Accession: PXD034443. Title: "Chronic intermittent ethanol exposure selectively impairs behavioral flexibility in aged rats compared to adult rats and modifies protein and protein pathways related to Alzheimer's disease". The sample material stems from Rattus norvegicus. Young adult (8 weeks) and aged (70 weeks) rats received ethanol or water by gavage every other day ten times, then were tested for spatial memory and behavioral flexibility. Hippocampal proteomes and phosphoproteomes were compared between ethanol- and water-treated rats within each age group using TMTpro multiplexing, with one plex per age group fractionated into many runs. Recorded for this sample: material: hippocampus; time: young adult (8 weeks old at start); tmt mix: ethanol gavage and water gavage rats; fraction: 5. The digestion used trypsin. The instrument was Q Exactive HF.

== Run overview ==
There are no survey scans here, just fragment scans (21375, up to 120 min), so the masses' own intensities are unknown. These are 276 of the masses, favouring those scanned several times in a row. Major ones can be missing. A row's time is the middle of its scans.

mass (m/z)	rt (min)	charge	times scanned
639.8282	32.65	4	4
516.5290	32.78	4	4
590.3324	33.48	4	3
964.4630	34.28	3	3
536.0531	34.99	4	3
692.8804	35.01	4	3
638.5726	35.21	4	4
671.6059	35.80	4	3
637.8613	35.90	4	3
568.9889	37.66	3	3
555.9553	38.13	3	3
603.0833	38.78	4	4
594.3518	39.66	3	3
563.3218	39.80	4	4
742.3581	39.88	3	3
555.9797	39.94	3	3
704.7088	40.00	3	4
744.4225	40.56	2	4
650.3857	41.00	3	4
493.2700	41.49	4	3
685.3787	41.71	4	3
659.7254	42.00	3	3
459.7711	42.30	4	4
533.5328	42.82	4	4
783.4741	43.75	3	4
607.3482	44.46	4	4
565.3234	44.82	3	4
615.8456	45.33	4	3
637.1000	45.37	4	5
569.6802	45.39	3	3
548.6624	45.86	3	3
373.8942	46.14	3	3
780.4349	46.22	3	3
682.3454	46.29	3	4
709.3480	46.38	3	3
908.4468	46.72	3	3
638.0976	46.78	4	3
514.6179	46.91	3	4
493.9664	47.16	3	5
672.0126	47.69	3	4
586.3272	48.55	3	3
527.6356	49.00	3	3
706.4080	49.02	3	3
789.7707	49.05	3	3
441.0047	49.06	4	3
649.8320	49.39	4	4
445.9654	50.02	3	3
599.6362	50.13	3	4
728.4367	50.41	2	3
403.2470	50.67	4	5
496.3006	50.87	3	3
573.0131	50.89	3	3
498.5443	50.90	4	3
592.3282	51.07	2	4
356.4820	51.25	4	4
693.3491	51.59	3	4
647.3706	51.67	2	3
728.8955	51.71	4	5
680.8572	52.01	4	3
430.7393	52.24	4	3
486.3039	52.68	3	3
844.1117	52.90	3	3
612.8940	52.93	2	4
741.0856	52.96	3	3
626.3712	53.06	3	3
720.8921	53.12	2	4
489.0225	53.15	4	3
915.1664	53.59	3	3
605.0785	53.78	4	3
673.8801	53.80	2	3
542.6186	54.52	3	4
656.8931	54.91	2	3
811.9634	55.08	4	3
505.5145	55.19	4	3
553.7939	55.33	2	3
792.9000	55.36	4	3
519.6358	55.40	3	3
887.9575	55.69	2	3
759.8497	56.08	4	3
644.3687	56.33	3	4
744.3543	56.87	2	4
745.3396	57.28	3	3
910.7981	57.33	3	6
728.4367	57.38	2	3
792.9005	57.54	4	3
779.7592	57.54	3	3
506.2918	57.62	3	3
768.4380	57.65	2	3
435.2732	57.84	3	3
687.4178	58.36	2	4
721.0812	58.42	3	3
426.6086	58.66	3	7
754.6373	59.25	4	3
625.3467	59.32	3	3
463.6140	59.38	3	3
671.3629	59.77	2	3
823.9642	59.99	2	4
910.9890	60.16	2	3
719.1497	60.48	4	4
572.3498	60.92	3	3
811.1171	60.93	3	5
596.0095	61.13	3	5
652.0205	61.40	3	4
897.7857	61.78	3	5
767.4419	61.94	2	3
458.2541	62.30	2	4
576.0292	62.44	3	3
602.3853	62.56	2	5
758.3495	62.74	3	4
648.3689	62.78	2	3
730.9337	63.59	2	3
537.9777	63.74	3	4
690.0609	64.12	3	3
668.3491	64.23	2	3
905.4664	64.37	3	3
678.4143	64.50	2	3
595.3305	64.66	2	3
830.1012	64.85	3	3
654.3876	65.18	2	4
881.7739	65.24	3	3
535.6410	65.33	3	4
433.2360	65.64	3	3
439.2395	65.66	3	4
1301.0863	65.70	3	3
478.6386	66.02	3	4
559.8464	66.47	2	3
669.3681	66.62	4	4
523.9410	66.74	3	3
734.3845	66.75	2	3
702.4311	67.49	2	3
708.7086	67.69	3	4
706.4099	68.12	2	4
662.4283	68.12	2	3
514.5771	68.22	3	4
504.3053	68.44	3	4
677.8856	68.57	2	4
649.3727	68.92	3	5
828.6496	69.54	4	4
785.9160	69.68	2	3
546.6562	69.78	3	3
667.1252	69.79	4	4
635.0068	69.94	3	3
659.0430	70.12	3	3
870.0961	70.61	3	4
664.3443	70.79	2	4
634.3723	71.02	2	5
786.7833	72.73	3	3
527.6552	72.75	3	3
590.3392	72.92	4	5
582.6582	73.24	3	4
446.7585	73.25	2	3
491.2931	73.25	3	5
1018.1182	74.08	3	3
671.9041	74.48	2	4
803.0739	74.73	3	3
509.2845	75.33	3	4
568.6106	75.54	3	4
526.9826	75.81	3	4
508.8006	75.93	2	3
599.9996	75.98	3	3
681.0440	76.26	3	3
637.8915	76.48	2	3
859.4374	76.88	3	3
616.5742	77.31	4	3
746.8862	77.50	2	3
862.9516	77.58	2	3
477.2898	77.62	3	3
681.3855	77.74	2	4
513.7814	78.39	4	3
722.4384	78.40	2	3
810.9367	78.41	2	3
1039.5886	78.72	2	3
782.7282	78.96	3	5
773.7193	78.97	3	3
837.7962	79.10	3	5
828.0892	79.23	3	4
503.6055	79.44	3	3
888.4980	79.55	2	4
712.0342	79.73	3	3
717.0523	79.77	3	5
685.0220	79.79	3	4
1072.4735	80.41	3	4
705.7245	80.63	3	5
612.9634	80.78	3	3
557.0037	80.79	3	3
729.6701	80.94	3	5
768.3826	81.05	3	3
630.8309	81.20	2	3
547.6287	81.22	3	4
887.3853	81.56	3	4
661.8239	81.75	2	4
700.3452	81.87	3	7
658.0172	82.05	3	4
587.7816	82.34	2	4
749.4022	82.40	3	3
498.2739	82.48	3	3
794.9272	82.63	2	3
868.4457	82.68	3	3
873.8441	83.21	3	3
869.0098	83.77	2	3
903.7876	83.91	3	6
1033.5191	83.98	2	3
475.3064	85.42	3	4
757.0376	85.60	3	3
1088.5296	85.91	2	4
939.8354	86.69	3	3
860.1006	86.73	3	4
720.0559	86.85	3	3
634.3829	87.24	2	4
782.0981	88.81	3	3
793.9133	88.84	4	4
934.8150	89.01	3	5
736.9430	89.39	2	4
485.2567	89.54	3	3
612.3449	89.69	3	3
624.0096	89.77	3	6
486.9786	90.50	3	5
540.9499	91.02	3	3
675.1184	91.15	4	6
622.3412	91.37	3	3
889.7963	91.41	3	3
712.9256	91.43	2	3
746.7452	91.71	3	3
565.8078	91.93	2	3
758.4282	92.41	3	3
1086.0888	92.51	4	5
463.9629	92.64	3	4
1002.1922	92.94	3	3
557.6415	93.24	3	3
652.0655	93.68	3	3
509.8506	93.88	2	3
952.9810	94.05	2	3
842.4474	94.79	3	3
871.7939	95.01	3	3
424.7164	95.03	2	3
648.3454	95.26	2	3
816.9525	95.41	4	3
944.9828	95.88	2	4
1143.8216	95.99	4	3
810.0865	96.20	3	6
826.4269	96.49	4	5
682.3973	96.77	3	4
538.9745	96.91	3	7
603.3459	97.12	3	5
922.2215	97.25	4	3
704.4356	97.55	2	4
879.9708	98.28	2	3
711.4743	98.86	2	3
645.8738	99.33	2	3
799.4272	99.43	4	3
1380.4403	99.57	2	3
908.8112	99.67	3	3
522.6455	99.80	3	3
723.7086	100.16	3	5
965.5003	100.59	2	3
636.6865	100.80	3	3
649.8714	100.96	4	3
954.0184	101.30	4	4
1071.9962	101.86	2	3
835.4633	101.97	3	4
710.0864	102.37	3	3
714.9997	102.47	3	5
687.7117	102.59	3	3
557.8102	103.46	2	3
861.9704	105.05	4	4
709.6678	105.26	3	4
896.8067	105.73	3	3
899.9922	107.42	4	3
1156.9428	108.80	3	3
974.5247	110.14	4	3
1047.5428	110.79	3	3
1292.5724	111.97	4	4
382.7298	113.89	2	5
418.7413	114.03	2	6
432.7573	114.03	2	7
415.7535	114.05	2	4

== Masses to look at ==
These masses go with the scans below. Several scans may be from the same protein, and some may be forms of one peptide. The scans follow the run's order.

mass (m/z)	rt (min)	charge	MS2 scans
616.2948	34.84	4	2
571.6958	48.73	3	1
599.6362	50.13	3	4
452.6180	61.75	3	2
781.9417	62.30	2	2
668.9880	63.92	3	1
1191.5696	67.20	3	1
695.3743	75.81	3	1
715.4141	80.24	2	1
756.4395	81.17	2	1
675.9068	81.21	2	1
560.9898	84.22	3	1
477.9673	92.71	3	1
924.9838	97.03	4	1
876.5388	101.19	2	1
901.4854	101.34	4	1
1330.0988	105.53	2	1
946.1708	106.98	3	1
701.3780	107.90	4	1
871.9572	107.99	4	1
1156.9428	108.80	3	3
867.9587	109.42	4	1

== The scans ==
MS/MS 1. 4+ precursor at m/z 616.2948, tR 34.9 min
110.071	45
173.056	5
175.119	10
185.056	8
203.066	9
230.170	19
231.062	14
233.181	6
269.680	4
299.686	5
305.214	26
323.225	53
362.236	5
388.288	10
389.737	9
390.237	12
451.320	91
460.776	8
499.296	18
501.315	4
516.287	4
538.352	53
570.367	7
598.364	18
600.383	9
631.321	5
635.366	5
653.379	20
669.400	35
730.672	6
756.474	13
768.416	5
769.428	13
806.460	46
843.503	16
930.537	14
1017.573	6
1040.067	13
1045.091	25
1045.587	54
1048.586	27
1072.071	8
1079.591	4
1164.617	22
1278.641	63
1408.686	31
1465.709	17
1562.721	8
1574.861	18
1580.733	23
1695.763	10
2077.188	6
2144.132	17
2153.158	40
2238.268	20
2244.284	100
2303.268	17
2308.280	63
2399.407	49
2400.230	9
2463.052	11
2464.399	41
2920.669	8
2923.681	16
What each peak is:
ion	m/z
y1 +K(+304.21)	451.320
y2 +S	538.352
y2(2+)	269.680
y3 +D	653.379
b1 +(+304.21)-G	362.236
b2 +H	499.296
b3 +V	598.364
b3(2+)	299.686
b4 +A	669.400
b5 +H	806.460
b7 +LE	1048.586
b9 +DD	1278.641
y3-H2O	635.366
a3	570.367
immonium H	110.071
intact tag	305.214
Sequences that fit: {"(+304.21)-GHVAHLEDDEGDDDDSK(+304.21)": "99%"}

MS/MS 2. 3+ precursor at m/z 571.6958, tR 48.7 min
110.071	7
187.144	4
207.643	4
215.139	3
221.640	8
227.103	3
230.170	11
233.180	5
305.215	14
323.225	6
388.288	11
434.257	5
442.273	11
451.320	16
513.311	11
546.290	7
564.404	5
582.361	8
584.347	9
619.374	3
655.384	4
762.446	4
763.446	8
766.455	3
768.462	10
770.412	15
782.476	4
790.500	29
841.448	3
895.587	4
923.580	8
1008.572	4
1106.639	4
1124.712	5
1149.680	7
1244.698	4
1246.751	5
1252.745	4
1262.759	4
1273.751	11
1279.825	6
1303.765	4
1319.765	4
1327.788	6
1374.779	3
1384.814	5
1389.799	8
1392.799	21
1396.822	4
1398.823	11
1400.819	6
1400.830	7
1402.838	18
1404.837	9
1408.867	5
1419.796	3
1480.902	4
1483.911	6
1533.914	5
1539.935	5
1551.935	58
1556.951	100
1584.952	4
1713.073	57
What each peak is:
ion	m/z
y1 +K(+304.21)	451.320
y2 +L	564.404
y4 +PE	790.500
y6 +GK(+304.21)	1279.825
b1 +(+304.21)-E	434.257
b3 +GK(+304.21)	923.580
b5 +PE	1149.680
b6 +L	1262.759
a3	895.587
parent	1713.073
intact tag	305.215
Sequences that fit: {"(+304.21)-EGK(+304.21)PELK(+304.21)": "90%"}

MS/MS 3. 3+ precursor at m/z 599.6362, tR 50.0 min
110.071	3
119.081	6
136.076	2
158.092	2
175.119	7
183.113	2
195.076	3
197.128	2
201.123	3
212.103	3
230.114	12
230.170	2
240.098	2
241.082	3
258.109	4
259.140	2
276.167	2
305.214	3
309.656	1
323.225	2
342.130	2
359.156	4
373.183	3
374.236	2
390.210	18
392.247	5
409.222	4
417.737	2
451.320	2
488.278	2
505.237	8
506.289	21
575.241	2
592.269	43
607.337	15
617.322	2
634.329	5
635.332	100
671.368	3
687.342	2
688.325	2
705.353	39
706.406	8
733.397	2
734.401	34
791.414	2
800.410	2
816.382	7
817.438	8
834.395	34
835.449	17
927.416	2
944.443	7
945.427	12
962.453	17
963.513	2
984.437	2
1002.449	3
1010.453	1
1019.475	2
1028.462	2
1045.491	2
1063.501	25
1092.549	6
What each peak is:
ion	m/z
y1 +R	175.119
y2 +T	276.167
y3 +N	390.210
y4 +D	505.237
y5 +S	592.269
y6 +I	705.353
y7 +E	834.395
y8 +Q	962.453
y9 +T	1063.501
b1 +(+304.21)-S	392.247
b2 +N	506.289
b3 +E	635.332
b4 +V	734.401
b5 +T	835.449
b6 +Q	963.513
b7 +E	1092.549
y1-NH3	158.092
y2-NH3	259.140
y3-NH3	373.183
y5-NH3	575.241
y6-H2O	687.342
y6-NH3	688.325
y7-H2O	816.382
y8-H2O	944.443
y8-NH3	945.427
y9-H2O	1045.491
b2-H2O	488.278
b3-H2O	617.322
b5-H2O	817.438
a3	607.337
a4	706.406
internal VT-H2O	183.113
internal VT	201.123
internal TQ-H2O	212.103
internal TQ	230.114
internal QE-H2O	240.098
internal QE	258.109
internal TQE	359.156
intact tag	305.214
Sequences that fit: {"(+304.21)-SNEVTQEISDNTR": "99%"}

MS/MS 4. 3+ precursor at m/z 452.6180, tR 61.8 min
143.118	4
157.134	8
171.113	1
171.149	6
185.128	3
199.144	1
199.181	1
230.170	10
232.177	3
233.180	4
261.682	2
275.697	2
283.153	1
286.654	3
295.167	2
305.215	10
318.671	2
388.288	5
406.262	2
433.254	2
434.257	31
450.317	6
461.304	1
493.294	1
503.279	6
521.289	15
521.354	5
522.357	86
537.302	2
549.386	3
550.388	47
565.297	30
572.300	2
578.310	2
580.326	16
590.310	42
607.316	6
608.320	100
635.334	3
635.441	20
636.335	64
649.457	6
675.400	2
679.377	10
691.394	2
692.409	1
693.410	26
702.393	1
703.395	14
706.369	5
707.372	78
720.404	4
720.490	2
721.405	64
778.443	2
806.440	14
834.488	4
What each peak is:
ion	m/z
y2 +AK(+304.21)	522.357
y2(2+)	261.682
y3 +L	635.441
b1 +(+304.21)-E	434.257
b2 +S	521.289
b3 +S	608.320
b4 +I	721.405
b5 +L	834.488
b2-H2O	503.279
b3-H2O	590.310
b4-H2O	703.395
a1	406.262
a2	493.294
a3	580.326
a4	693.410
internal LA-CO	157.134
internal LA	185.128
intact tag	305.215
Sequences that fit: {"(+304.21)-ESSILAK(+304.21)": "98%"}

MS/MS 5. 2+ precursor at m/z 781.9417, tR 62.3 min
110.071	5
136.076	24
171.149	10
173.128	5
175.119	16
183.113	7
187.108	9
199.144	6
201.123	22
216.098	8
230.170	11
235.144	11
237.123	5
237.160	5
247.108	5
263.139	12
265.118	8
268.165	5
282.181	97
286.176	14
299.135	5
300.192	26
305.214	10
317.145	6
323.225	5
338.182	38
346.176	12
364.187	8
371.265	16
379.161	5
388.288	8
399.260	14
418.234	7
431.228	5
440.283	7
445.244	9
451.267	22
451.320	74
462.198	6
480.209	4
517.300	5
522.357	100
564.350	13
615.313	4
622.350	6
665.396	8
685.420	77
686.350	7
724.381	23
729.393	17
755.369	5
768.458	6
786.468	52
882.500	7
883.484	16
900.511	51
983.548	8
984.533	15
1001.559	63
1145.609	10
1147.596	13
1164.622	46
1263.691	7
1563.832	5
What each peak is:
ion	m/z
y1 +K(+304.21)	451.320
y2 +A	522.357
y3 +Y	685.420
y4 +T	786.468
y5 +N	900.511
y6 +T	1001.559
y7 +Y	1164.622
y8 +V	1263.691
b2 +LS	201.123
b3 +V	300.192
b4 +V	399.260
y4-H2O	768.458
y5-H2O	882.500
y5-NH3	883.484
y6-H2O	983.548
y6-NH3	984.533
y7-NH3	1147.596
b2-H2O	183.113
b3-H2O	282.181
a2	173.128
a4	371.265
internal VV-CO	171.149
internal SV	187.108
internal VV	199.144
internal TN	216.098
internal VY-CO	235.144
internal YT-CO	237.123
internal YT-H2O	247.108
internal VY	263.139
internal YT	265.118
internal SVV-H2O	268.165
internal SVV	286.176
internal TNT-H2O	299.135
internal TNT	317.145
internal VYT-H2O	346.176
internal VYT	364.187
internal YTN	379.161
internal YTNT	480.209
immonium Y	136.076
intact tag	305.214
Sequences that fit: {"LSVVYTNTYAK(+304.21)": "99%"}

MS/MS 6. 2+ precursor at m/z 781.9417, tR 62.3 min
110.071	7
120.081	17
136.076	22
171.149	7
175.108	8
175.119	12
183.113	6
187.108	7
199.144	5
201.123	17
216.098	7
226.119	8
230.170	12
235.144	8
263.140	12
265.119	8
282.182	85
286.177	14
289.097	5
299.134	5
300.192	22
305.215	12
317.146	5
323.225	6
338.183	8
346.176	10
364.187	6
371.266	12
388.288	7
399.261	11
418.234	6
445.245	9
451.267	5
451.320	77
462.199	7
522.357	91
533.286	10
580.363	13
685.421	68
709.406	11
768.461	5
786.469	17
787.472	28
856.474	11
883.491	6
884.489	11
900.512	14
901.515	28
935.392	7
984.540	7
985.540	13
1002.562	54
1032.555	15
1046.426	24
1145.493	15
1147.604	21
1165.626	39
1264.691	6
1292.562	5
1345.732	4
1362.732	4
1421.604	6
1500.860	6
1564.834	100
Same precursor as scan 5 and at about the same time. Shared peaks include scan 5's b2, b3, b4, y1, y2, y3, y4 and y5.
What each peak is:
ion	m/z
y1 +K(+304.21)	451.320
y2 +A	522.357
y3 +Y	685.421
y4 +T	786.469
y5 +N	900.512
b2 +LS	201.123
b3 +V	300.192
b4 +V	399.261
y4-H2O	768.461
y5-NH3	883.491
y6-NH3	984.540
y7-NH3	1147.604
y9-NH3	1345.732
b2-H2O	183.113
b3-H2O	282.182
a4	371.266
internal VV-CO	171.149
internal SV	187.108
internal VV	199.144
internal TN	216.098
internal VY-CO	235.144
internal VY	263.140
internal YT	265.119
internal SVV	286.177
internal TNT-H2O	299.134
internal TNT	317.146
internal VYT-H2O	346.176
internal VYT	364.187
immonium Y	136.076
intact tag	305.215
Sequences that fit: {"LSVVYTNTYAK(+304.21)": "99%"}

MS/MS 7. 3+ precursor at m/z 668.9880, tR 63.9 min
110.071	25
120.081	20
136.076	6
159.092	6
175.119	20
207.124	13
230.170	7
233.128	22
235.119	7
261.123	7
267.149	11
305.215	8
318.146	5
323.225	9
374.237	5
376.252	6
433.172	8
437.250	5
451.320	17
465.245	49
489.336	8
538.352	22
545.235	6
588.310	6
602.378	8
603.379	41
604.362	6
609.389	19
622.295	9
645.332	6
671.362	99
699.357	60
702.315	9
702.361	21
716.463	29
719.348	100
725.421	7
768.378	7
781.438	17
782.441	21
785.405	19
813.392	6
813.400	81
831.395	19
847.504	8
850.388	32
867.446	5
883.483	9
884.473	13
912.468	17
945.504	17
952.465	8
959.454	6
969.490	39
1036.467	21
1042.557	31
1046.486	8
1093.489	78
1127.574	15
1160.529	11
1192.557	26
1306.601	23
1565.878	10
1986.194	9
What each peak is:
ion	m/z
y1 +R	175.119
y5	622.295
y6 +P	719.348
y7 +M	850.388
y8 +W	1036.467
y9 +G	1093.489
y10 +V	1192.557
y11 +N	1306.601
b1 +(+304.21)-C(+57.02)	465.245
b3 +PH	699.357
b4 +N	813.400
b5 +V	912.468
b6 +G	969.490
y6-NH3	702.315
b6-NH3	952.465
a1	437.250
a3	671.362
a4	785.405
a5	884.473
internal PH-CO	207.124
internal PH	235.119
internal PGFNE	545.235
immonium H	110.071
immonium F	120.081
immonium W	159.092
intact tag	305.215
Sequences that fit: {"(+304.21)-C(+57.02)PHNVGWMPGFNER": "99%"}

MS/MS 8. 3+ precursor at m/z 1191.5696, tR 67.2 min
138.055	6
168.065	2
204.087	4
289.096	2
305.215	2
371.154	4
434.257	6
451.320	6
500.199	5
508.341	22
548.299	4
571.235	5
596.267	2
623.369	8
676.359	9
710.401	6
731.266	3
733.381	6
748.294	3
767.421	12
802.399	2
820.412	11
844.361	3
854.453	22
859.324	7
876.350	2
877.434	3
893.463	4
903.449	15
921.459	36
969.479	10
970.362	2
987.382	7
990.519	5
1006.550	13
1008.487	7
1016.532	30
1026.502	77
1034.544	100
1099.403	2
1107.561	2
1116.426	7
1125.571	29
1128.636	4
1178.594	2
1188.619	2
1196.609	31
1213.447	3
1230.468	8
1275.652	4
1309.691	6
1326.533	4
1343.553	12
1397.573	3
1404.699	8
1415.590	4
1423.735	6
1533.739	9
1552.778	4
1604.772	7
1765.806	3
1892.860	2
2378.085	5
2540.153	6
What each peak is:
ion	m/z
y1 +K(+304.21)	451.320
y2 +G	508.341
y3 +D	623.369
y4 +S	710.401
y5 +G	767.421
y6 +S	854.453
y7 +D	969.479
y8 +G	1026.502
y9 +V	1125.571
y10 +A	1196.609
y11 +L	1309.691
y12 +N	1423.735
y13 +E	1552.778
b1 +(+304.21)-E	434.257
b2 +N	548.299
b3 +Q	676.359
b4 +G	733.381
b5 +S	820.412
b6 +T	921.459
b7 +L	1034.544
b9 +PG	1188.619
b10 +S	1275.652
b11 +E	1404.699
b12 +E	1533.739
b13 +A	1604.772
b15 +C(+57.02)Q	1892.860
y8-H2O	1008.487
y9-H2O	1107.561
y10-H2O	1178.594
b5-H2O	802.399
b6-H2O	903.449
b7-H2O	1016.532
a6	893.463
a7	1006.550
internal C(+57.02)Q	289.096
internal PGSE	371.154
internal PGSEE	500.199
internal PGSEEA	571.235
intact tag	305.215
Sequences that fit: {"(+304.21)-ENQGSTLPGSEEAC(+57.02)QQENLAVGDSGSDGK(+304.21)": "99%"}

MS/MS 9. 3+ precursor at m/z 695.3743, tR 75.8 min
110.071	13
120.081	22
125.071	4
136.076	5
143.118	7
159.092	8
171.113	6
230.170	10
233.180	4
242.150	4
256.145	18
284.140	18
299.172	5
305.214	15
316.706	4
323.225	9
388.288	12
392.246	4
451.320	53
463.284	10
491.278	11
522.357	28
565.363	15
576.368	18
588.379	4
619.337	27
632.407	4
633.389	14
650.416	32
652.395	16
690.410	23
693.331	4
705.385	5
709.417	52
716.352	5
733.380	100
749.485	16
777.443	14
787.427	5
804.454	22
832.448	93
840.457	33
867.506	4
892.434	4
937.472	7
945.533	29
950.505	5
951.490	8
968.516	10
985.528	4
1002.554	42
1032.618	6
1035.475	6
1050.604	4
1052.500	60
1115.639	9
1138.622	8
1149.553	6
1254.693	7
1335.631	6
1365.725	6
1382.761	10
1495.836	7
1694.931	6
What each peak is:
ion	m/z
y1 +K(+304.21)	451.320
y2 +A	522.357
y3 +Q	650.416
y4 +V	749.485
y6 +PW	1032.618
b1 +(+304.21)-S	392.246
b2 +A	463.284
b3 +L	576.368
b4 +N	690.410
b5 +S	777.443
b6 +C(+57.02)	937.472
b7 +D	1052.500
b8 +P	1149.553
b9 +W	1335.631
y3-H2O	632.407
y3-NH3	633.389
b7-NH3	1035.475
internal ALN	299.172
immonium W	159.092
intact tag	305.214
Sequences that fit: {"(+304.21)-SALNSC(+57.02)DPWVQAK(+304.21)": "99%"}

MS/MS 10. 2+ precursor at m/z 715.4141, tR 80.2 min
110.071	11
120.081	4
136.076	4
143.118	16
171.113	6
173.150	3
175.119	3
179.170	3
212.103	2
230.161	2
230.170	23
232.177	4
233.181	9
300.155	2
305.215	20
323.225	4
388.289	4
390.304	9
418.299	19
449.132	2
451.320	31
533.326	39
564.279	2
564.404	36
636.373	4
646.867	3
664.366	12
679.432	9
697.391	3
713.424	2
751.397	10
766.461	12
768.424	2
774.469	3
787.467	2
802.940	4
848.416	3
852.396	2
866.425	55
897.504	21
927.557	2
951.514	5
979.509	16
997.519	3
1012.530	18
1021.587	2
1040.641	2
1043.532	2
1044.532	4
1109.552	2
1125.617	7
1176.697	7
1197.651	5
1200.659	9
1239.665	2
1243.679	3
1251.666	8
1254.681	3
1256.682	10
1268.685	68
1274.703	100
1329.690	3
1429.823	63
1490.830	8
What each peak is:
ion	m/z
y1 +K(+304.21)	451.320
y2 +L	564.404
y3 +D	679.432
y4 +S	766.461
y5 +M	897.504
y6 +D	1012.530
b1 +(+304.21)-L	418.299
b2 +D	533.326
b3 +M	664.366
b4 +S	751.397
b5 +D	866.425
b6 +L	979.509
b5-H2O	848.416
a1	390.304
a3	636.373
a6	951.514
parent	1429.823
internal DMSD	449.132
intact tag	305.215
Sequences that fit: {"(+304.21)-LDMSDLK(+304.21)": "99%"}

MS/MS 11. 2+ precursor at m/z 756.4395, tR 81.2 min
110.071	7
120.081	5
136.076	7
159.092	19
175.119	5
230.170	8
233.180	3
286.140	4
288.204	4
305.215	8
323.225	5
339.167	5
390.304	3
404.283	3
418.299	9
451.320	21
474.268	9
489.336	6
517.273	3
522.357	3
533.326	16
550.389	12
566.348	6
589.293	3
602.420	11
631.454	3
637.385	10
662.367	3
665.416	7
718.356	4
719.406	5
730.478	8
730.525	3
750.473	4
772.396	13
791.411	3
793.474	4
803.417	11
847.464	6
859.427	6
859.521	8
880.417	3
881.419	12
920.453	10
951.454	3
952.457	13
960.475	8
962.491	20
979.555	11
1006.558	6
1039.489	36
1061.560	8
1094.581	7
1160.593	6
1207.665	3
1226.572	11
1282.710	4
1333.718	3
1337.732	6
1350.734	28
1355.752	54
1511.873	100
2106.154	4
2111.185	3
What each peak is:
ion	m/z
y1 +K(+304.21)	451.320
y2 +V	550.389
y3 +D	665.416
y4 +Q	793.474
y5 +W	979.555
y6 +D	1094.581
b1 +(+304.21)-L	418.299
b2 +D	533.326
b3 +W	719.406
b4 +Q	847.464
b5 +D	962.491
b6 +V	1061.560
a1	390.304
parent	1511.873
immonium W	159.092
intact tag	305.215
Sequences that fit: {"(+304.21)-LDWQDVK(+304.21)": "99%"}
Likely co-fragmented peptide: (+304.21)-EVEEELAASGGQSPTGEQIPQFQQR, 4+, precursor 755.63. Ions: y1 175.119, b3 662.367, b4 791.411, y6 803.417, b5 920.453

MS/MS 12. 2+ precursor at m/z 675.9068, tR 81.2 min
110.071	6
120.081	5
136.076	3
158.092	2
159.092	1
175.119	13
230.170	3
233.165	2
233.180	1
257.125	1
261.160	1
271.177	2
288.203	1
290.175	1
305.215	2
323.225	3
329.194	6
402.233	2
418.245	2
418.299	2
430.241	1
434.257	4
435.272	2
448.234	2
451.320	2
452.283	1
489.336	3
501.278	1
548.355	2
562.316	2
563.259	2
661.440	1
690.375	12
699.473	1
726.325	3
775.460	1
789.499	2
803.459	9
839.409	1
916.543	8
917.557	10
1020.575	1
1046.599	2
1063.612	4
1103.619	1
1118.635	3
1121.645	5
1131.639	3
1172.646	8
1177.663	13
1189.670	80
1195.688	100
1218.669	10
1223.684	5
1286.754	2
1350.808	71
What each peak is:
ion	m/z
y1 +R	175.119
y2 +I	288.203
y3 +F	435.272
y4 +L	548.355
y5 +L	661.440
y6 +Q	789.499
y7 +Q	917.557
b1 +(+304.21)-E	434.257
b2 +Q	562.316
b3 +Q	690.375
b4 +L	803.459
b5 +L	916.543
b6 +F	1063.612
y1-NH3	158.092
y2-NH3	271.177
y3-NH3	418.245
a4	775.460
parent	1350.808
immonium F	120.081
intact tag	305.215
Sequences that fit: {"(+304.21)-EQQLLFIR": "99%"}

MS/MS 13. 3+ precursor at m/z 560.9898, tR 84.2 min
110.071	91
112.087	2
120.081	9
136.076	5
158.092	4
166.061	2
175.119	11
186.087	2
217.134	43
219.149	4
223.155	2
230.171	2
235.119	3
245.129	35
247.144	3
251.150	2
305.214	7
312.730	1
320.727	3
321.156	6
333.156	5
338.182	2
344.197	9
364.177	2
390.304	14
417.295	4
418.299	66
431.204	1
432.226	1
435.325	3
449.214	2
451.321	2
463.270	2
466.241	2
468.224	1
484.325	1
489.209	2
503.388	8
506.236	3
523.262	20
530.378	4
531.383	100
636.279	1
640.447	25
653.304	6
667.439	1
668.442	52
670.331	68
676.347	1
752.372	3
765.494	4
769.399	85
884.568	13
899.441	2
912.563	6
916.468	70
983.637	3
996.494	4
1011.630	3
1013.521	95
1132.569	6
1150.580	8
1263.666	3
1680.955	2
What each peak is:
ion	m/z
y1 +R	175.119
y2 +Y	338.182
y3 +Q	466.241
y4 +G	523.262
y5 +F	670.331
y6 +V	769.399
y7 +F	916.468
y8 +P	1013.521
y9 +H	1150.580
y10 +L	1263.666
b1 +(+304.21)-L	418.299
b2 +L	531.383
b3 +H	668.442
b4 +P	765.494
b5 +F	912.563
b6 +V	1011.630
y1-NH3	158.092
y2-NH3	321.156
y3-NH3	449.214
y4-NH3	506.236
y5-NH3	653.304
y6-NH3	752.372
y7-NH3	899.441
y8-NH3	996.494
a1	390.304
a2	503.388
a3	640.447
a5	884.568
a6	983.637
parent	1680.955
internal GQ	186.087
internal PF-CO	217.134
internal FV-CO	219.149
internal LH-CO	223.155
internal HP	235.119
internal PF	245.129
internal FV	247.144
internal LH	251.150
internal FGQ	333.156
internal PFV	344.197
internal VFGQ	432.226
internal PFVFGQ	676.347
immonium H	110.071
immonium R-NH3	112.087
immonium F	120.081
immonium Y	136.076
intact tag	305.214
Sequences that fit: {"(+304.21)-LLHPFVFGQYR": "99%"}

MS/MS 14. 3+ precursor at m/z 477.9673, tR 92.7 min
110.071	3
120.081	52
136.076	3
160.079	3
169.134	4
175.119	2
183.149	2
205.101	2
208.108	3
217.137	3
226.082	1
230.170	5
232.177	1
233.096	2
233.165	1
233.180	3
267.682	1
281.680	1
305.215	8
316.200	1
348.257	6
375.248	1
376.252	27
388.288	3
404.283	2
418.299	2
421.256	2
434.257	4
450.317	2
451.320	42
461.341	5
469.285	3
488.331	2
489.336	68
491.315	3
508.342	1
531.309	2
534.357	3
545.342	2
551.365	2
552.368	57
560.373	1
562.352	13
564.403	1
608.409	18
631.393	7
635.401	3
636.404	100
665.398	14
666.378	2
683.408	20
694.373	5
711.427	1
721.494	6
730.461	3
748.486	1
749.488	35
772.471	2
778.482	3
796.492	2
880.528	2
What each peak is:
ion	m/z
y1 +K(+304.21)	451.320
y2 +T	552.368
y3 +M	683.408
y4 +L	796.492
b1 +(+304.21)-A	376.252
b2 +L	489.336
b3 +F	636.404
b4 +L	749.488
b5 +M	880.528
y2-H2O	534.357
y2-H2O(2+)	267.682
y3-H2O	665.398
y3-NH3	666.378
y4-H2O	778.482
a1	348.257
a2	461.341
a3	608.409
a4	721.494
internal MT-CO	205.101
internal MT	233.096
immonium F	120.081
intact tag	305.215
Sequences that fit: {"(+304.21)-ALFLMTK(+304.21)": "99%"}

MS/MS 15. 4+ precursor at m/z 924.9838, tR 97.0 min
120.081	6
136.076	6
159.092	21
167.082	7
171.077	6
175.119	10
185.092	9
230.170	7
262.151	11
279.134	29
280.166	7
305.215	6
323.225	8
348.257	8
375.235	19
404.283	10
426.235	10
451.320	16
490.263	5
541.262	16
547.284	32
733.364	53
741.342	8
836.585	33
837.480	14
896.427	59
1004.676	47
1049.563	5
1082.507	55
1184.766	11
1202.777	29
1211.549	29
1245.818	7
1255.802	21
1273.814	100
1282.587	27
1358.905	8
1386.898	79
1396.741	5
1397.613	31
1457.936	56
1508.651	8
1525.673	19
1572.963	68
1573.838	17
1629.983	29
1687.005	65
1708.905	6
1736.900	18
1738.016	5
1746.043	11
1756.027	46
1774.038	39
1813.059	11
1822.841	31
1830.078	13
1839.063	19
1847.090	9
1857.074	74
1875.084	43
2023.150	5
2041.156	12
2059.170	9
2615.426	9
What each peak is:
ion	m/z
y1 +R	175.119
y2 +S	262.151
y3 +I	375.235
y4 +D	490.263
y5 +G	547.284
y6 +W	733.364
y7 +Y	896.427
y8 +W	1082.507
y9 +E	1211.549
y10 +A	1282.587
y11 +D	1397.613
y12 +Q	1525.673
y15 +PSL	1822.841
b1 +(+304.21)-V	404.283
b2 +K(+304.21)	836.585
b4 +PA	1004.676
b6 +PT	1202.777
b7 +A	1273.814
b8 +L	1386.898
b9 +A	1457.936
b10 +N(+0.98)	1572.963
b11 +G	1629.983
b12 +G	1687.005
b13 +S	1774.038
b14 +T	1875.084
b16 +PS	2059.170
b21	2615.426
y12-NH3	1508.651
b6-H2O	1184.766
b7-H2O	1255.802
b13-H2O	1756.027
b14-H2O	1857.074
b16-H2O	2041.156
a7	1245.818
a8	1358.905
a13	1746.043
a14	1847.090
internal PS-H2O	167.082
internal PS	185.092
internal PSLQ	426.235
internal PSLQD	541.262
immonium Y	136.076
immonium W	159.092
intact tag	305.215
Sequences that fit: {"(+304.21)-VK(+304.21)PAPTALAN(+0.98)GGSTPSLQDAEWYWGDISR": "95%"}

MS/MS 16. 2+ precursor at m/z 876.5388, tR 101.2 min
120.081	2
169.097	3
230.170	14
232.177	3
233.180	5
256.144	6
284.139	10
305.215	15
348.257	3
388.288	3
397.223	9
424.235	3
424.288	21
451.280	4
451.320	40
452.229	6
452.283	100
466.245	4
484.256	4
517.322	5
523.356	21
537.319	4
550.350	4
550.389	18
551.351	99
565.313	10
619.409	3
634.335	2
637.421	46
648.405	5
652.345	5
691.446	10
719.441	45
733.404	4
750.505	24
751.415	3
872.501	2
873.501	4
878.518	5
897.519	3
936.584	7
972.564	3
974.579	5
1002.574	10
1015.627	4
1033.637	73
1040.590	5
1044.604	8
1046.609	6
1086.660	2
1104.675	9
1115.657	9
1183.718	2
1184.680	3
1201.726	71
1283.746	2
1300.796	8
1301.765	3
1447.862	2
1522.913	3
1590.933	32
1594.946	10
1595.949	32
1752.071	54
What each peak is:
ion	m/z
y1 +K(+304.21)	451.320
y2 +V	550.389
y3 +S	637.421
y4 +L	750.505
y5 +W	936.584
y6 +P	1033.637
y6(2+)	517.322
y7 +A	1104.675
y8 +P	1201.726
y9 +V	1300.796
b1 +(+304.21)-F	452.283
b2 +V	551.351
b3 +P	648.405
b4 +A	719.441
b6 +PW	1002.574
b7 +L	1115.657
b9 +SV	1301.765
y3-H2O	619.409
y6-H2O	1015.627
y7-H2O	1086.660
y8-H2O	1183.718
b8-H2O	1184.680
b9-H2O	1283.746
a1	424.288
a2	523.356
a4	691.446
a6	974.579
parent	1752.071
internal PA	169.097
internal PW-CO	256.144
internal PW	284.139
internal PWL	397.223
internal PAPW	452.229
internal PWLS	484.256
internal PAPWL	565.313
internal PAPWLS	652.345
immonium F	120.081
intact tag	305.215
Sequences that fit: {"(+304.21)-FVPAPWLSVK(+304.21)": "99%"}

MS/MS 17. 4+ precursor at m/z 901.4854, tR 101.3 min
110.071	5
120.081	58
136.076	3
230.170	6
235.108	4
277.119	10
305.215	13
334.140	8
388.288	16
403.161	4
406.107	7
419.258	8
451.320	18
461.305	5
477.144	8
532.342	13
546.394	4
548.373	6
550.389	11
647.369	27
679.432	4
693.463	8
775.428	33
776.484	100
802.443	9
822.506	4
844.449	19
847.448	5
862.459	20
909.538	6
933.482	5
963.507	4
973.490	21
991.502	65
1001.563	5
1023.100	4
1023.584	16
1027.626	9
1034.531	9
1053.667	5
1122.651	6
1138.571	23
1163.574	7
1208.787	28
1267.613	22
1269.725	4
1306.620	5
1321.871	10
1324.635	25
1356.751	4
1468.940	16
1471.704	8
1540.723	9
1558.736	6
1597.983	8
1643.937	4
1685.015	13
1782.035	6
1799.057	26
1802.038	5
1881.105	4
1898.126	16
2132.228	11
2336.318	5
What each peak is:
ion	m/z
y1 +K(+304.21)	451.320
y2 +V	550.389
y3 +E	679.432
y4 +P	776.484
y5 +K(+304.21)	1208.787
y6 +L	1321.871
y7 +F	1468.940
y8 +E	1597.983
y9 +S	1685.015
y10 +N	1799.057
y11 +V	1898.126
y12(2+) +F	1023.100
y13 +S	2132.228
y15 +GF	2336.318
b1 +(+304.21)-N	419.258
b2 +I	532.342
b3 +D	647.369
b4 +Q	775.428
b5 +S	862.459
b6 +E	991.502
b7 +F	1138.571
b8 +E	1267.613
b9 +G	1324.635
b10 +F	1471.704
b11 +S	1558.736
y10-NH3	1782.035
y11-NH3	1881.105
b5-H2O	844.449
b6-H2O	973.490
b9-H2O	1306.620
b11-H2O	1540.723
a6	963.507
internal FS	235.108
internal EF	277.119
internal FEG	334.140
internal LK(+304.21)	546.394
internal FLK(+304.21)	693.463
internal EFLK(+304.21)	822.506
immonium F	120.081
intact tag	305.215
Sequences that fit: {"(+304.21)-NIDQSEFEGFSFVNSEFLK(+304.21)PEVK(+304.21)": "99%"}

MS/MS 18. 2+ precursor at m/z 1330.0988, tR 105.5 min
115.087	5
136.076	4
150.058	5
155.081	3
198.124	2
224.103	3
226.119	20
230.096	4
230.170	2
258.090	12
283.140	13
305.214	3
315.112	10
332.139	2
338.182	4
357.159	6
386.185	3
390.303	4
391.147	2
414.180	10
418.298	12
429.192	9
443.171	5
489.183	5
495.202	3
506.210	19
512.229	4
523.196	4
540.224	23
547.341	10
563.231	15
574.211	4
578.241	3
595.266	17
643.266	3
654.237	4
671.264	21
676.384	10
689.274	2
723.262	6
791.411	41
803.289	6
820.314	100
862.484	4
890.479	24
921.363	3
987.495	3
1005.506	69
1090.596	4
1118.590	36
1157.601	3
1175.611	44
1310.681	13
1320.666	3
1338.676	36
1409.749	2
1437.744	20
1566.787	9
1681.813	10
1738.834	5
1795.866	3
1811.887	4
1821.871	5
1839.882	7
What each peak is:
ion	m/z
y1 +M	150.058
y4 +PQM	506.210
y5 +G	563.231
y6 +C(+57.02)	723.262
y7 +P	820.314
y8 +T	921.363
b1 +(+304.21)-L	418.298
b2 +E	547.341
b3 +E	676.384
b4 +D	791.411
b5 +V	890.479
b6 +D	1005.506
b7 +L	1118.590
b8 +G	1175.611
b9 +Y	1338.676
b10 +V	1437.744
b11 +E	1566.787
b12 +D	1681.813
b13 +G	1738.834
b14 +T	1839.882
y3-H2O	391.147
y4-NH3	489.183
y7-NH3	803.289
b6-H2O	987.495
b8-H2O	1157.601
b9-H2O	1320.666
b14-H2O	1821.871
a1	390.303
a5	862.484
a7	1090.596
a9	1310.681
a10	1409.749
a14	1811.887
internal GP	155.081
internal PQ-CO	198.124
internal PQ	226.119
internal PC(+57.02)-CO	230.096
internal PC(+57.02)	258.090
internal GPQ	283.140
internal PC(+57.02)G	315.112
internal PQM	357.159
internal GPQM	414.180
internal C(+57.02)GPQ	443.171
internal PC(+57.02)GPQ	540.224
internal PC(+57.02)GPQM	671.264
immonium Y	136.076
intact tag	305.214
Sequences that fit: {"(+304.21)-LEEDVDLGYVEDGTPC(+57.02)GPQMM": "99%"}

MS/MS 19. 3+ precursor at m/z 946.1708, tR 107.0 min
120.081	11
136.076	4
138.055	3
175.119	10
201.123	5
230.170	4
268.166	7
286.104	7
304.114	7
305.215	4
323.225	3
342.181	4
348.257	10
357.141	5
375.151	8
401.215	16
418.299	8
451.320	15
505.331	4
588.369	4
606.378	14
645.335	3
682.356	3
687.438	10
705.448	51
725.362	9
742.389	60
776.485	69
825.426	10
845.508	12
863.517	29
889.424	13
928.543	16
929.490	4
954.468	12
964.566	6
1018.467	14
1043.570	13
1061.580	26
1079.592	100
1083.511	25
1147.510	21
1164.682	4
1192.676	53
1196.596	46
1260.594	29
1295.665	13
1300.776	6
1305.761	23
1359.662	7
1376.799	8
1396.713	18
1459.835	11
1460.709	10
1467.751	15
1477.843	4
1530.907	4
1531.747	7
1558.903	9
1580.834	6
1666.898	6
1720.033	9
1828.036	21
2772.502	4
What each peak is:
ion	m/z
y1 +R	175.119
y3 +PE	401.215
y5 +PF	645.335
y6 +P	742.389
y7 +M(+15.99)	889.424
y8 +E	1018.467
y9 +E	1147.510
y10 +L	1260.594
y11 +V	1359.662
y12 +T	1460.709
y13 +A	1531.747
b1 +(+304.21)-L	418.299
b2 +S	505.331
b3 +T	606.378
b4 +V	705.448
b5 +A	776.485
b6 +S	863.517
b7 +T	964.566
b8 +D	1079.592
b9 +I	1192.676
b10 +L	1305.761
b11 +A	1376.799
b12 +T	1477.843
y6-NH3	725.362
y7-CH4SO	825.426
y8-CH4SO	954.468
y9-CH4SO	1083.511
y10-CH4SO	1196.596
y11-CH4SO	1295.665
y12-CH4SO	1396.713
y13-CH4SO	1467.751
y14-CH4SO	1580.834
b3-H2O	588.369
b4-H2O	687.438
b6-H2O	845.508
b8-H2O	1061.580
b12-H2O	1459.835
b13-H2O	1558.903
a9	1164.682
internal TV	201.123
internal STD-H2O	286.104
internal STD	304.114
internal PPF	342.181
internal ASTD	375.151
immonium F	120.081
intact tag	305.215
Sequences that fit: {"(+304.21)-LSTVASTDILATVLEEM(+15.99)PPFPER": "99%"}

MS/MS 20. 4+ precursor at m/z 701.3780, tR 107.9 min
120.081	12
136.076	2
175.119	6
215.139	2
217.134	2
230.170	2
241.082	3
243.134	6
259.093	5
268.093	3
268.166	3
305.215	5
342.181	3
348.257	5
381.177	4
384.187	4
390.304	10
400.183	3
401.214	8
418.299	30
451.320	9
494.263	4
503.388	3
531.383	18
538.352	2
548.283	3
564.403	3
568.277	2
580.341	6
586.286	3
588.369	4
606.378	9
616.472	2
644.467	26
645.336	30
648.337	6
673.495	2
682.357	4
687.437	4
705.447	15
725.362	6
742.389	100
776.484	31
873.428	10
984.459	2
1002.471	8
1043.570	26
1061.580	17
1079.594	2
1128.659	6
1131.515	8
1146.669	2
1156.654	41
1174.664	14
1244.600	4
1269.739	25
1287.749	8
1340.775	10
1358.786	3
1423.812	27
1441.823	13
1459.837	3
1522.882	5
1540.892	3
What each peak is:
ion	m/z
y1 +R	175.119
y3 +PE	401.214
y4 +F	548.283
y5 +P	645.336
y6 +P	742.389
y7 +M	873.428
y8 +E	1002.471
y9 +E	1131.515
y10 +L	1244.600
b1 +(+304.21)-L	418.299
b3 +ST	606.378
b4 +V	705.447
b5 +A	776.484
b8 +ST(-18.01)D	1061.580
b9 +I	1174.664
b10 +L	1287.749
b11 +A	1358.786
b12 +T	1459.837
y3-NH3	384.187
y6-NH3	725.362
y8-H2O	984.459
b3-H2O	588.369
b4-H2O	687.437
b8-H2O	1043.570
b9-H2O	1156.654
b10-H2O	1269.739
b11-H2O	1340.775
b12-H2O	1441.823
b13-H2O	1540.892
a1	390.304
a9	1146.669
internal LE-CO	215.139
internal EE-H2O	241.082
internal LE	243.134
internal EE	259.093
internal PPF	342.181
internal PPFPE	568.277
immonium F	120.081
intact tag	305.215
Sequences that fit: {"(+304.21)-LSTVAST(-18.01)DILATVLEEMPPFPER": "45%", "(+304.21)-LSTVAS(-18.01)TDILATVLEEMPPFPER": "25%", "(+304.21)-LSTVASTD(-18.01)ILATVLEEMPPFPER": "20%"}
Positional isomers that this scan does not fully resolve.

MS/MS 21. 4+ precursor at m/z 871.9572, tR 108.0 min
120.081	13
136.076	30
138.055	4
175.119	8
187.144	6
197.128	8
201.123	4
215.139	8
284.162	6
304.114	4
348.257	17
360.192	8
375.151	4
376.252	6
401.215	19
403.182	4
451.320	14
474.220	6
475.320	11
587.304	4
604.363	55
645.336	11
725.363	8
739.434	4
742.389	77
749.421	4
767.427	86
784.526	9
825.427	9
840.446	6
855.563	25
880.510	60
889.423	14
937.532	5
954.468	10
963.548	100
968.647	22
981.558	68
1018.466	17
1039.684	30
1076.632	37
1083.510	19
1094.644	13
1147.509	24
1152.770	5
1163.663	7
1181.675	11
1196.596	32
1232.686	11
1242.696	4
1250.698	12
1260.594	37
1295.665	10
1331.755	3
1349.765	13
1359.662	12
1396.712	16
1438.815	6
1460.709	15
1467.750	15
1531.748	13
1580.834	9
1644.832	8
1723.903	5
What each peak is:
ion	m/z
y1 +R	175.119
y3 +PE	401.215
y5 +PF	645.336
y6 +P	742.389
y7 +M(+15.99)	889.423
y8 +E	1018.466
y9 +E	1147.509
y10 +L	1260.594
y11 +V	1359.662
y12 +T	1460.709
y13 +A	1531.748
y14 +L	1644.832
b1 +(+304.21)-A	376.252
b2 +V	475.320
b3 +E	604.363
b4 +Y	767.427
b5 +L	880.510
b6 +T	981.558
b7 +L	1094.644
b8 +S	1181.675
b11 +SVA	1438.815
y6-NH3	725.363
y7-CH4SO	825.427
y8-CH4SO	954.468
y9-CH4SO	1083.510
y10-CH4SO	1196.596
y11-CH4SO	1295.665
y12-CH4SO	1396.712
y13-CH4SO	1467.750
y14-CH4SO	1580.834
b4-H2O	749.421
b6-H2O	963.548
b7-H2O	1076.632
b8-H2O	1163.663
b9-H2O	1250.698
b10-H2O	1349.765
b14-H2O	1723.903
a1	348.257
a4	739.434
internal LT-CO	187.144
internal LT-H2O	197.128
internal LS	201.123
internal LT	215.139
internal STD	304.114
internal ASTD	375.151
internal STDV	403.182
immonium F	120.081
immonium Y	136.076
Sequences that fit: {"(+304.21)-AVEYLTLSSVASTDVLATVLEEM(+15.99)PPFPER": "99%"}

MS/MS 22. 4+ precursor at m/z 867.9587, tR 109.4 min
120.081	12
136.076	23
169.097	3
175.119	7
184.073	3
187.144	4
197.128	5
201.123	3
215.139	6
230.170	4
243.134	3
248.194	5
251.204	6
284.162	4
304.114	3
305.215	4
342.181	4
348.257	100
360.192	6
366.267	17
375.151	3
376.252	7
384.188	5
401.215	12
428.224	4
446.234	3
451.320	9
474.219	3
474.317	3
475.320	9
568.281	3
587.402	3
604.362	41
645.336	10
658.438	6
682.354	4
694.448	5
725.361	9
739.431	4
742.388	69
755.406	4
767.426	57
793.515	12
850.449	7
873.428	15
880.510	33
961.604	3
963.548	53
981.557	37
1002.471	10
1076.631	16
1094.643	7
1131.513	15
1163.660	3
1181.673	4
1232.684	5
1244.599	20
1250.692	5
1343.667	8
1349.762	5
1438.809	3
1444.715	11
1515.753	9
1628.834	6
Relative to scan 21, this peptide measures about 15.99 Da lighter. Recurring here: that scan's b6, b7, b8, b11, y1, y3, y5 and y6. Moved by the same mass: that scan's y7 to 873.428, y8 to 1002.471, y9 to 1131.513, y10 to 1244.599, y11 to 1343.667.
What each peak is:
ion	m/z
y1 +R	175.119
y3 +PE	401.215
y5 +PF	645.336
y6 +P	742.388
y7 +M	873.428
y8 +E	1002.471
y9 +E	1131.513
y10 +L	1244.599
y11 +V	1343.667
y12 +T	1444.715
y13 +A	1515.753
y14 +L	1628.834
b1 +(+304.21)-A	376.252
b2 +V	475.320
b3 +E	604.362
b4 +Y	767.426
b5 +L	880.510
b6 +T	981.557
b7 +L	1094.643
b8 +S	1181.673
b11 +SVA	1438.809
y3-NH3	384.188
y6-NH3	725.361
b6-H2O	963.548
b7-H2O	1076.631
b8-H2O	1163.660
b9-H2O	1250.692
b10-H2O	1349.762
a1	348.257
a4	739.431
internal LT-CO	187.144
internal LT-H2O	197.128
internal LS	201.123
internal LT	215.139
internal LE	243.134
internal STD	304.114
internal PPF	342.181
internal ASTD	375.151
internal PPFPE	568.281
immonium F	120.081
immonium Y	136.076
intact tag	305.215
Sequences that fit: {"(+304.21)-AVEYLTLSSVASTDVLATVLEEMPPFPER": "99%"}

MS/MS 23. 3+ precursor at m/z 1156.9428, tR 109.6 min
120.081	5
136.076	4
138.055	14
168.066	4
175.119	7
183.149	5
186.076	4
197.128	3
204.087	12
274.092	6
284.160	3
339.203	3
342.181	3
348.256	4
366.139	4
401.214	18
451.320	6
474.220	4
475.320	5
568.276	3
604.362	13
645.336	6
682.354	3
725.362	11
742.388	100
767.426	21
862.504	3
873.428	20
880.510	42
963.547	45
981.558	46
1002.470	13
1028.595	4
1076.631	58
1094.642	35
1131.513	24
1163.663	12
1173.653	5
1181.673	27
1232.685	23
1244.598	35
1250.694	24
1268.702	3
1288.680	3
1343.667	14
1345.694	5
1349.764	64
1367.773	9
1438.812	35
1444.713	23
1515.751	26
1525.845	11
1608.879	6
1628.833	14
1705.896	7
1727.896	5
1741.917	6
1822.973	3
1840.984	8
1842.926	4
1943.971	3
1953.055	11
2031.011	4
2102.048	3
The same neutral mass as scan 22, at another charge and at about the same time. Shared peaks include scan 22's y7, y8, y9, y10, y11, y12, y13 and y14.
What each peak is:
ion	m/z
y1 +R	175.119
y3 +PE	401.214
y5 +PF	645.336
y6 +P	742.388
y7 +M	873.428
y8 +E	1002.470
y9 +E	1131.513
y10 +L	1244.598
y11 +V	1343.667
y12 +T	1444.713
y13 +A	1515.751
y14 +L	1628.833
y15 +V	1727.896
y16 +D	1842.926
y17 +T	1943.971
y18 +S	2031.011
y19 +A	2102.048
b2 +(+304.21)-AV	475.320
b3 +E	604.362
b4 +Y	767.426
b5 +L	880.510
b6 +T	981.558
b7 +L	1094.642
b8 +S	1181.673
b9 +S	1268.702
b10 +V	1367.773
b11 +A	1438.812
b12 +S	1525.845
b14 +TD	1741.917
b15 +V	1840.984
y6-NH3	725.362
b5-H2O	862.504
b6-H2O	963.547
b7-H2O	1076.631
b8-H2O	1163.663
b9-H2O	1250.694
b10-H2O	1349.764
b13-H2O	1608.879
b15-H2O	1822.973
a1	348.256
internal PPF	342.181
internal PPFPE	568.276
immonium F	120.081
immonium Y	136.076
Sequences that fit: {"(+304.21)-AVEYLTLSSVASTDVLATVLEEMPPFPER": "99%"}

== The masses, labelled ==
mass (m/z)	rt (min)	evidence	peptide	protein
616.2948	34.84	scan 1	(+304.21)-GHVAHLEDDEGDDDDSK(+304.21)	Map4k3
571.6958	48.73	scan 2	(+304.21)-EGK(+304.21)PELK(+304.21)	Fnbp1
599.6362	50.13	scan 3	(+304.21)-SNEVTQEISDNTR	Map4k3
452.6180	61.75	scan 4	(+304.21)-ESSILAK(+304.21)	Ap2a2
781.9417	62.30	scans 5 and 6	LSVVYTNTYAK(+304.21)	Adam22
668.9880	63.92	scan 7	(+304.21)-C(+57.02)PHNVGWMPGFNER	Pik3r2
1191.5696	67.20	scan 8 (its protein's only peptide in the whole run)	(+304.21)-ENQGSTLPGSEEAC(+57.02)QQENLAVGDSGSDGK(+304.21)	Txnl4a (rests on one peptide)
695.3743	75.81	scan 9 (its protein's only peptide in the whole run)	(+304.21)-SALNSC(+57.02)DPWVQAK(+304.21)	Heatr5b (rests on one peptide)
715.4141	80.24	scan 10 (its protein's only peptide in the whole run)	(+304.21)-LDMSDLK(+304.21)	Scd1 (or a close relative) (rests on one peptide)
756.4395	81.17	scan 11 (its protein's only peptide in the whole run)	(+304.21)-LDWQDVK(+304.21)	Mrps5 (rests on one peptide)
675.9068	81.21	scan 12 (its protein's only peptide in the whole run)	(+304.21)-EQQLLFIR	Chkb (rests on one peptide)
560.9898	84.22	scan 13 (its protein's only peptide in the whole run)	(+304.21)-LLHPFVFGQYR	Dennd10 (rests on one peptide)
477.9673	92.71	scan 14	(+304.21)-ALFLMTK(+304.21)	Map4k3
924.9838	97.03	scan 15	(+304.21)-VK(+304.21)PAPTALAN(+0.98)GGSTPSLQDAEWYWGDISR	Pik3r2
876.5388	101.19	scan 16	(+304.21)-FVPAPWLSVK(+304.21)	Ap2a2
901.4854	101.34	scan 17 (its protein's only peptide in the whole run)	(+304.21)-NIDQSEFEGFSFVNSEFLK(+304.21)PEVK(+304.21)	Prkcb (rests on one peptide)
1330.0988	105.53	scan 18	(+304.21)-LEEDVDLGYVEDGTPC(+57.02)GPQMM	Adam22
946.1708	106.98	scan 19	(+304.21)-LSTVASTDILATVLEEM(+15.99)PPFPER	Ap2a2
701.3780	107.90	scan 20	(+304.21)-LSTVAST(-18.01)DILATVLEEMPPFPER (site uncertain)	Ap2a2
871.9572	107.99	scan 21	(+304.21)-AVEYLTLSSVASTDVLATVLEEM(+15.99)PPFPER	a variant or close relative of Ap2a2
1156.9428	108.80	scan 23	(+304.21)-AVEYLTLSSVASTDVLATVLEEMPPFPER	a variant or close relative of Ap2a2
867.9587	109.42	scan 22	(+304.21)-AVEYLTLSSVASTDVLATVLEEMPPFPER	a variant or close relative of Ap2a2

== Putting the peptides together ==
- Scans 1, 3 and 14: 3 peptides of Mitogen-activated protein kinase kinase kinase kinase 3 (Map4k3, Q924I2). These scans cover residues 222-228, 386-402 and 824-836 of its 873 residues.
- Scans 4, 16, 19, 20, 21, 22 and 23: 4 peptides of AP-2 complex subunit alpha-2 (Ap2a2, P18484) or of its close relatives.
- Scans 5, 6 and 18: 2 peptides of ADAM metallopeptidase domain 22 (Adam22, A0A8I5Y6E8). These scans cover residues 254-264 and 639-659 of its 967 residues.
- Scans 7 and 15: 2 peptides of Phosphatidylinositol 3-kinase regulatory subunit beta (Pik3r2, Q63788). These scans cover residues 50-63 and 303-331 of its 722 residues.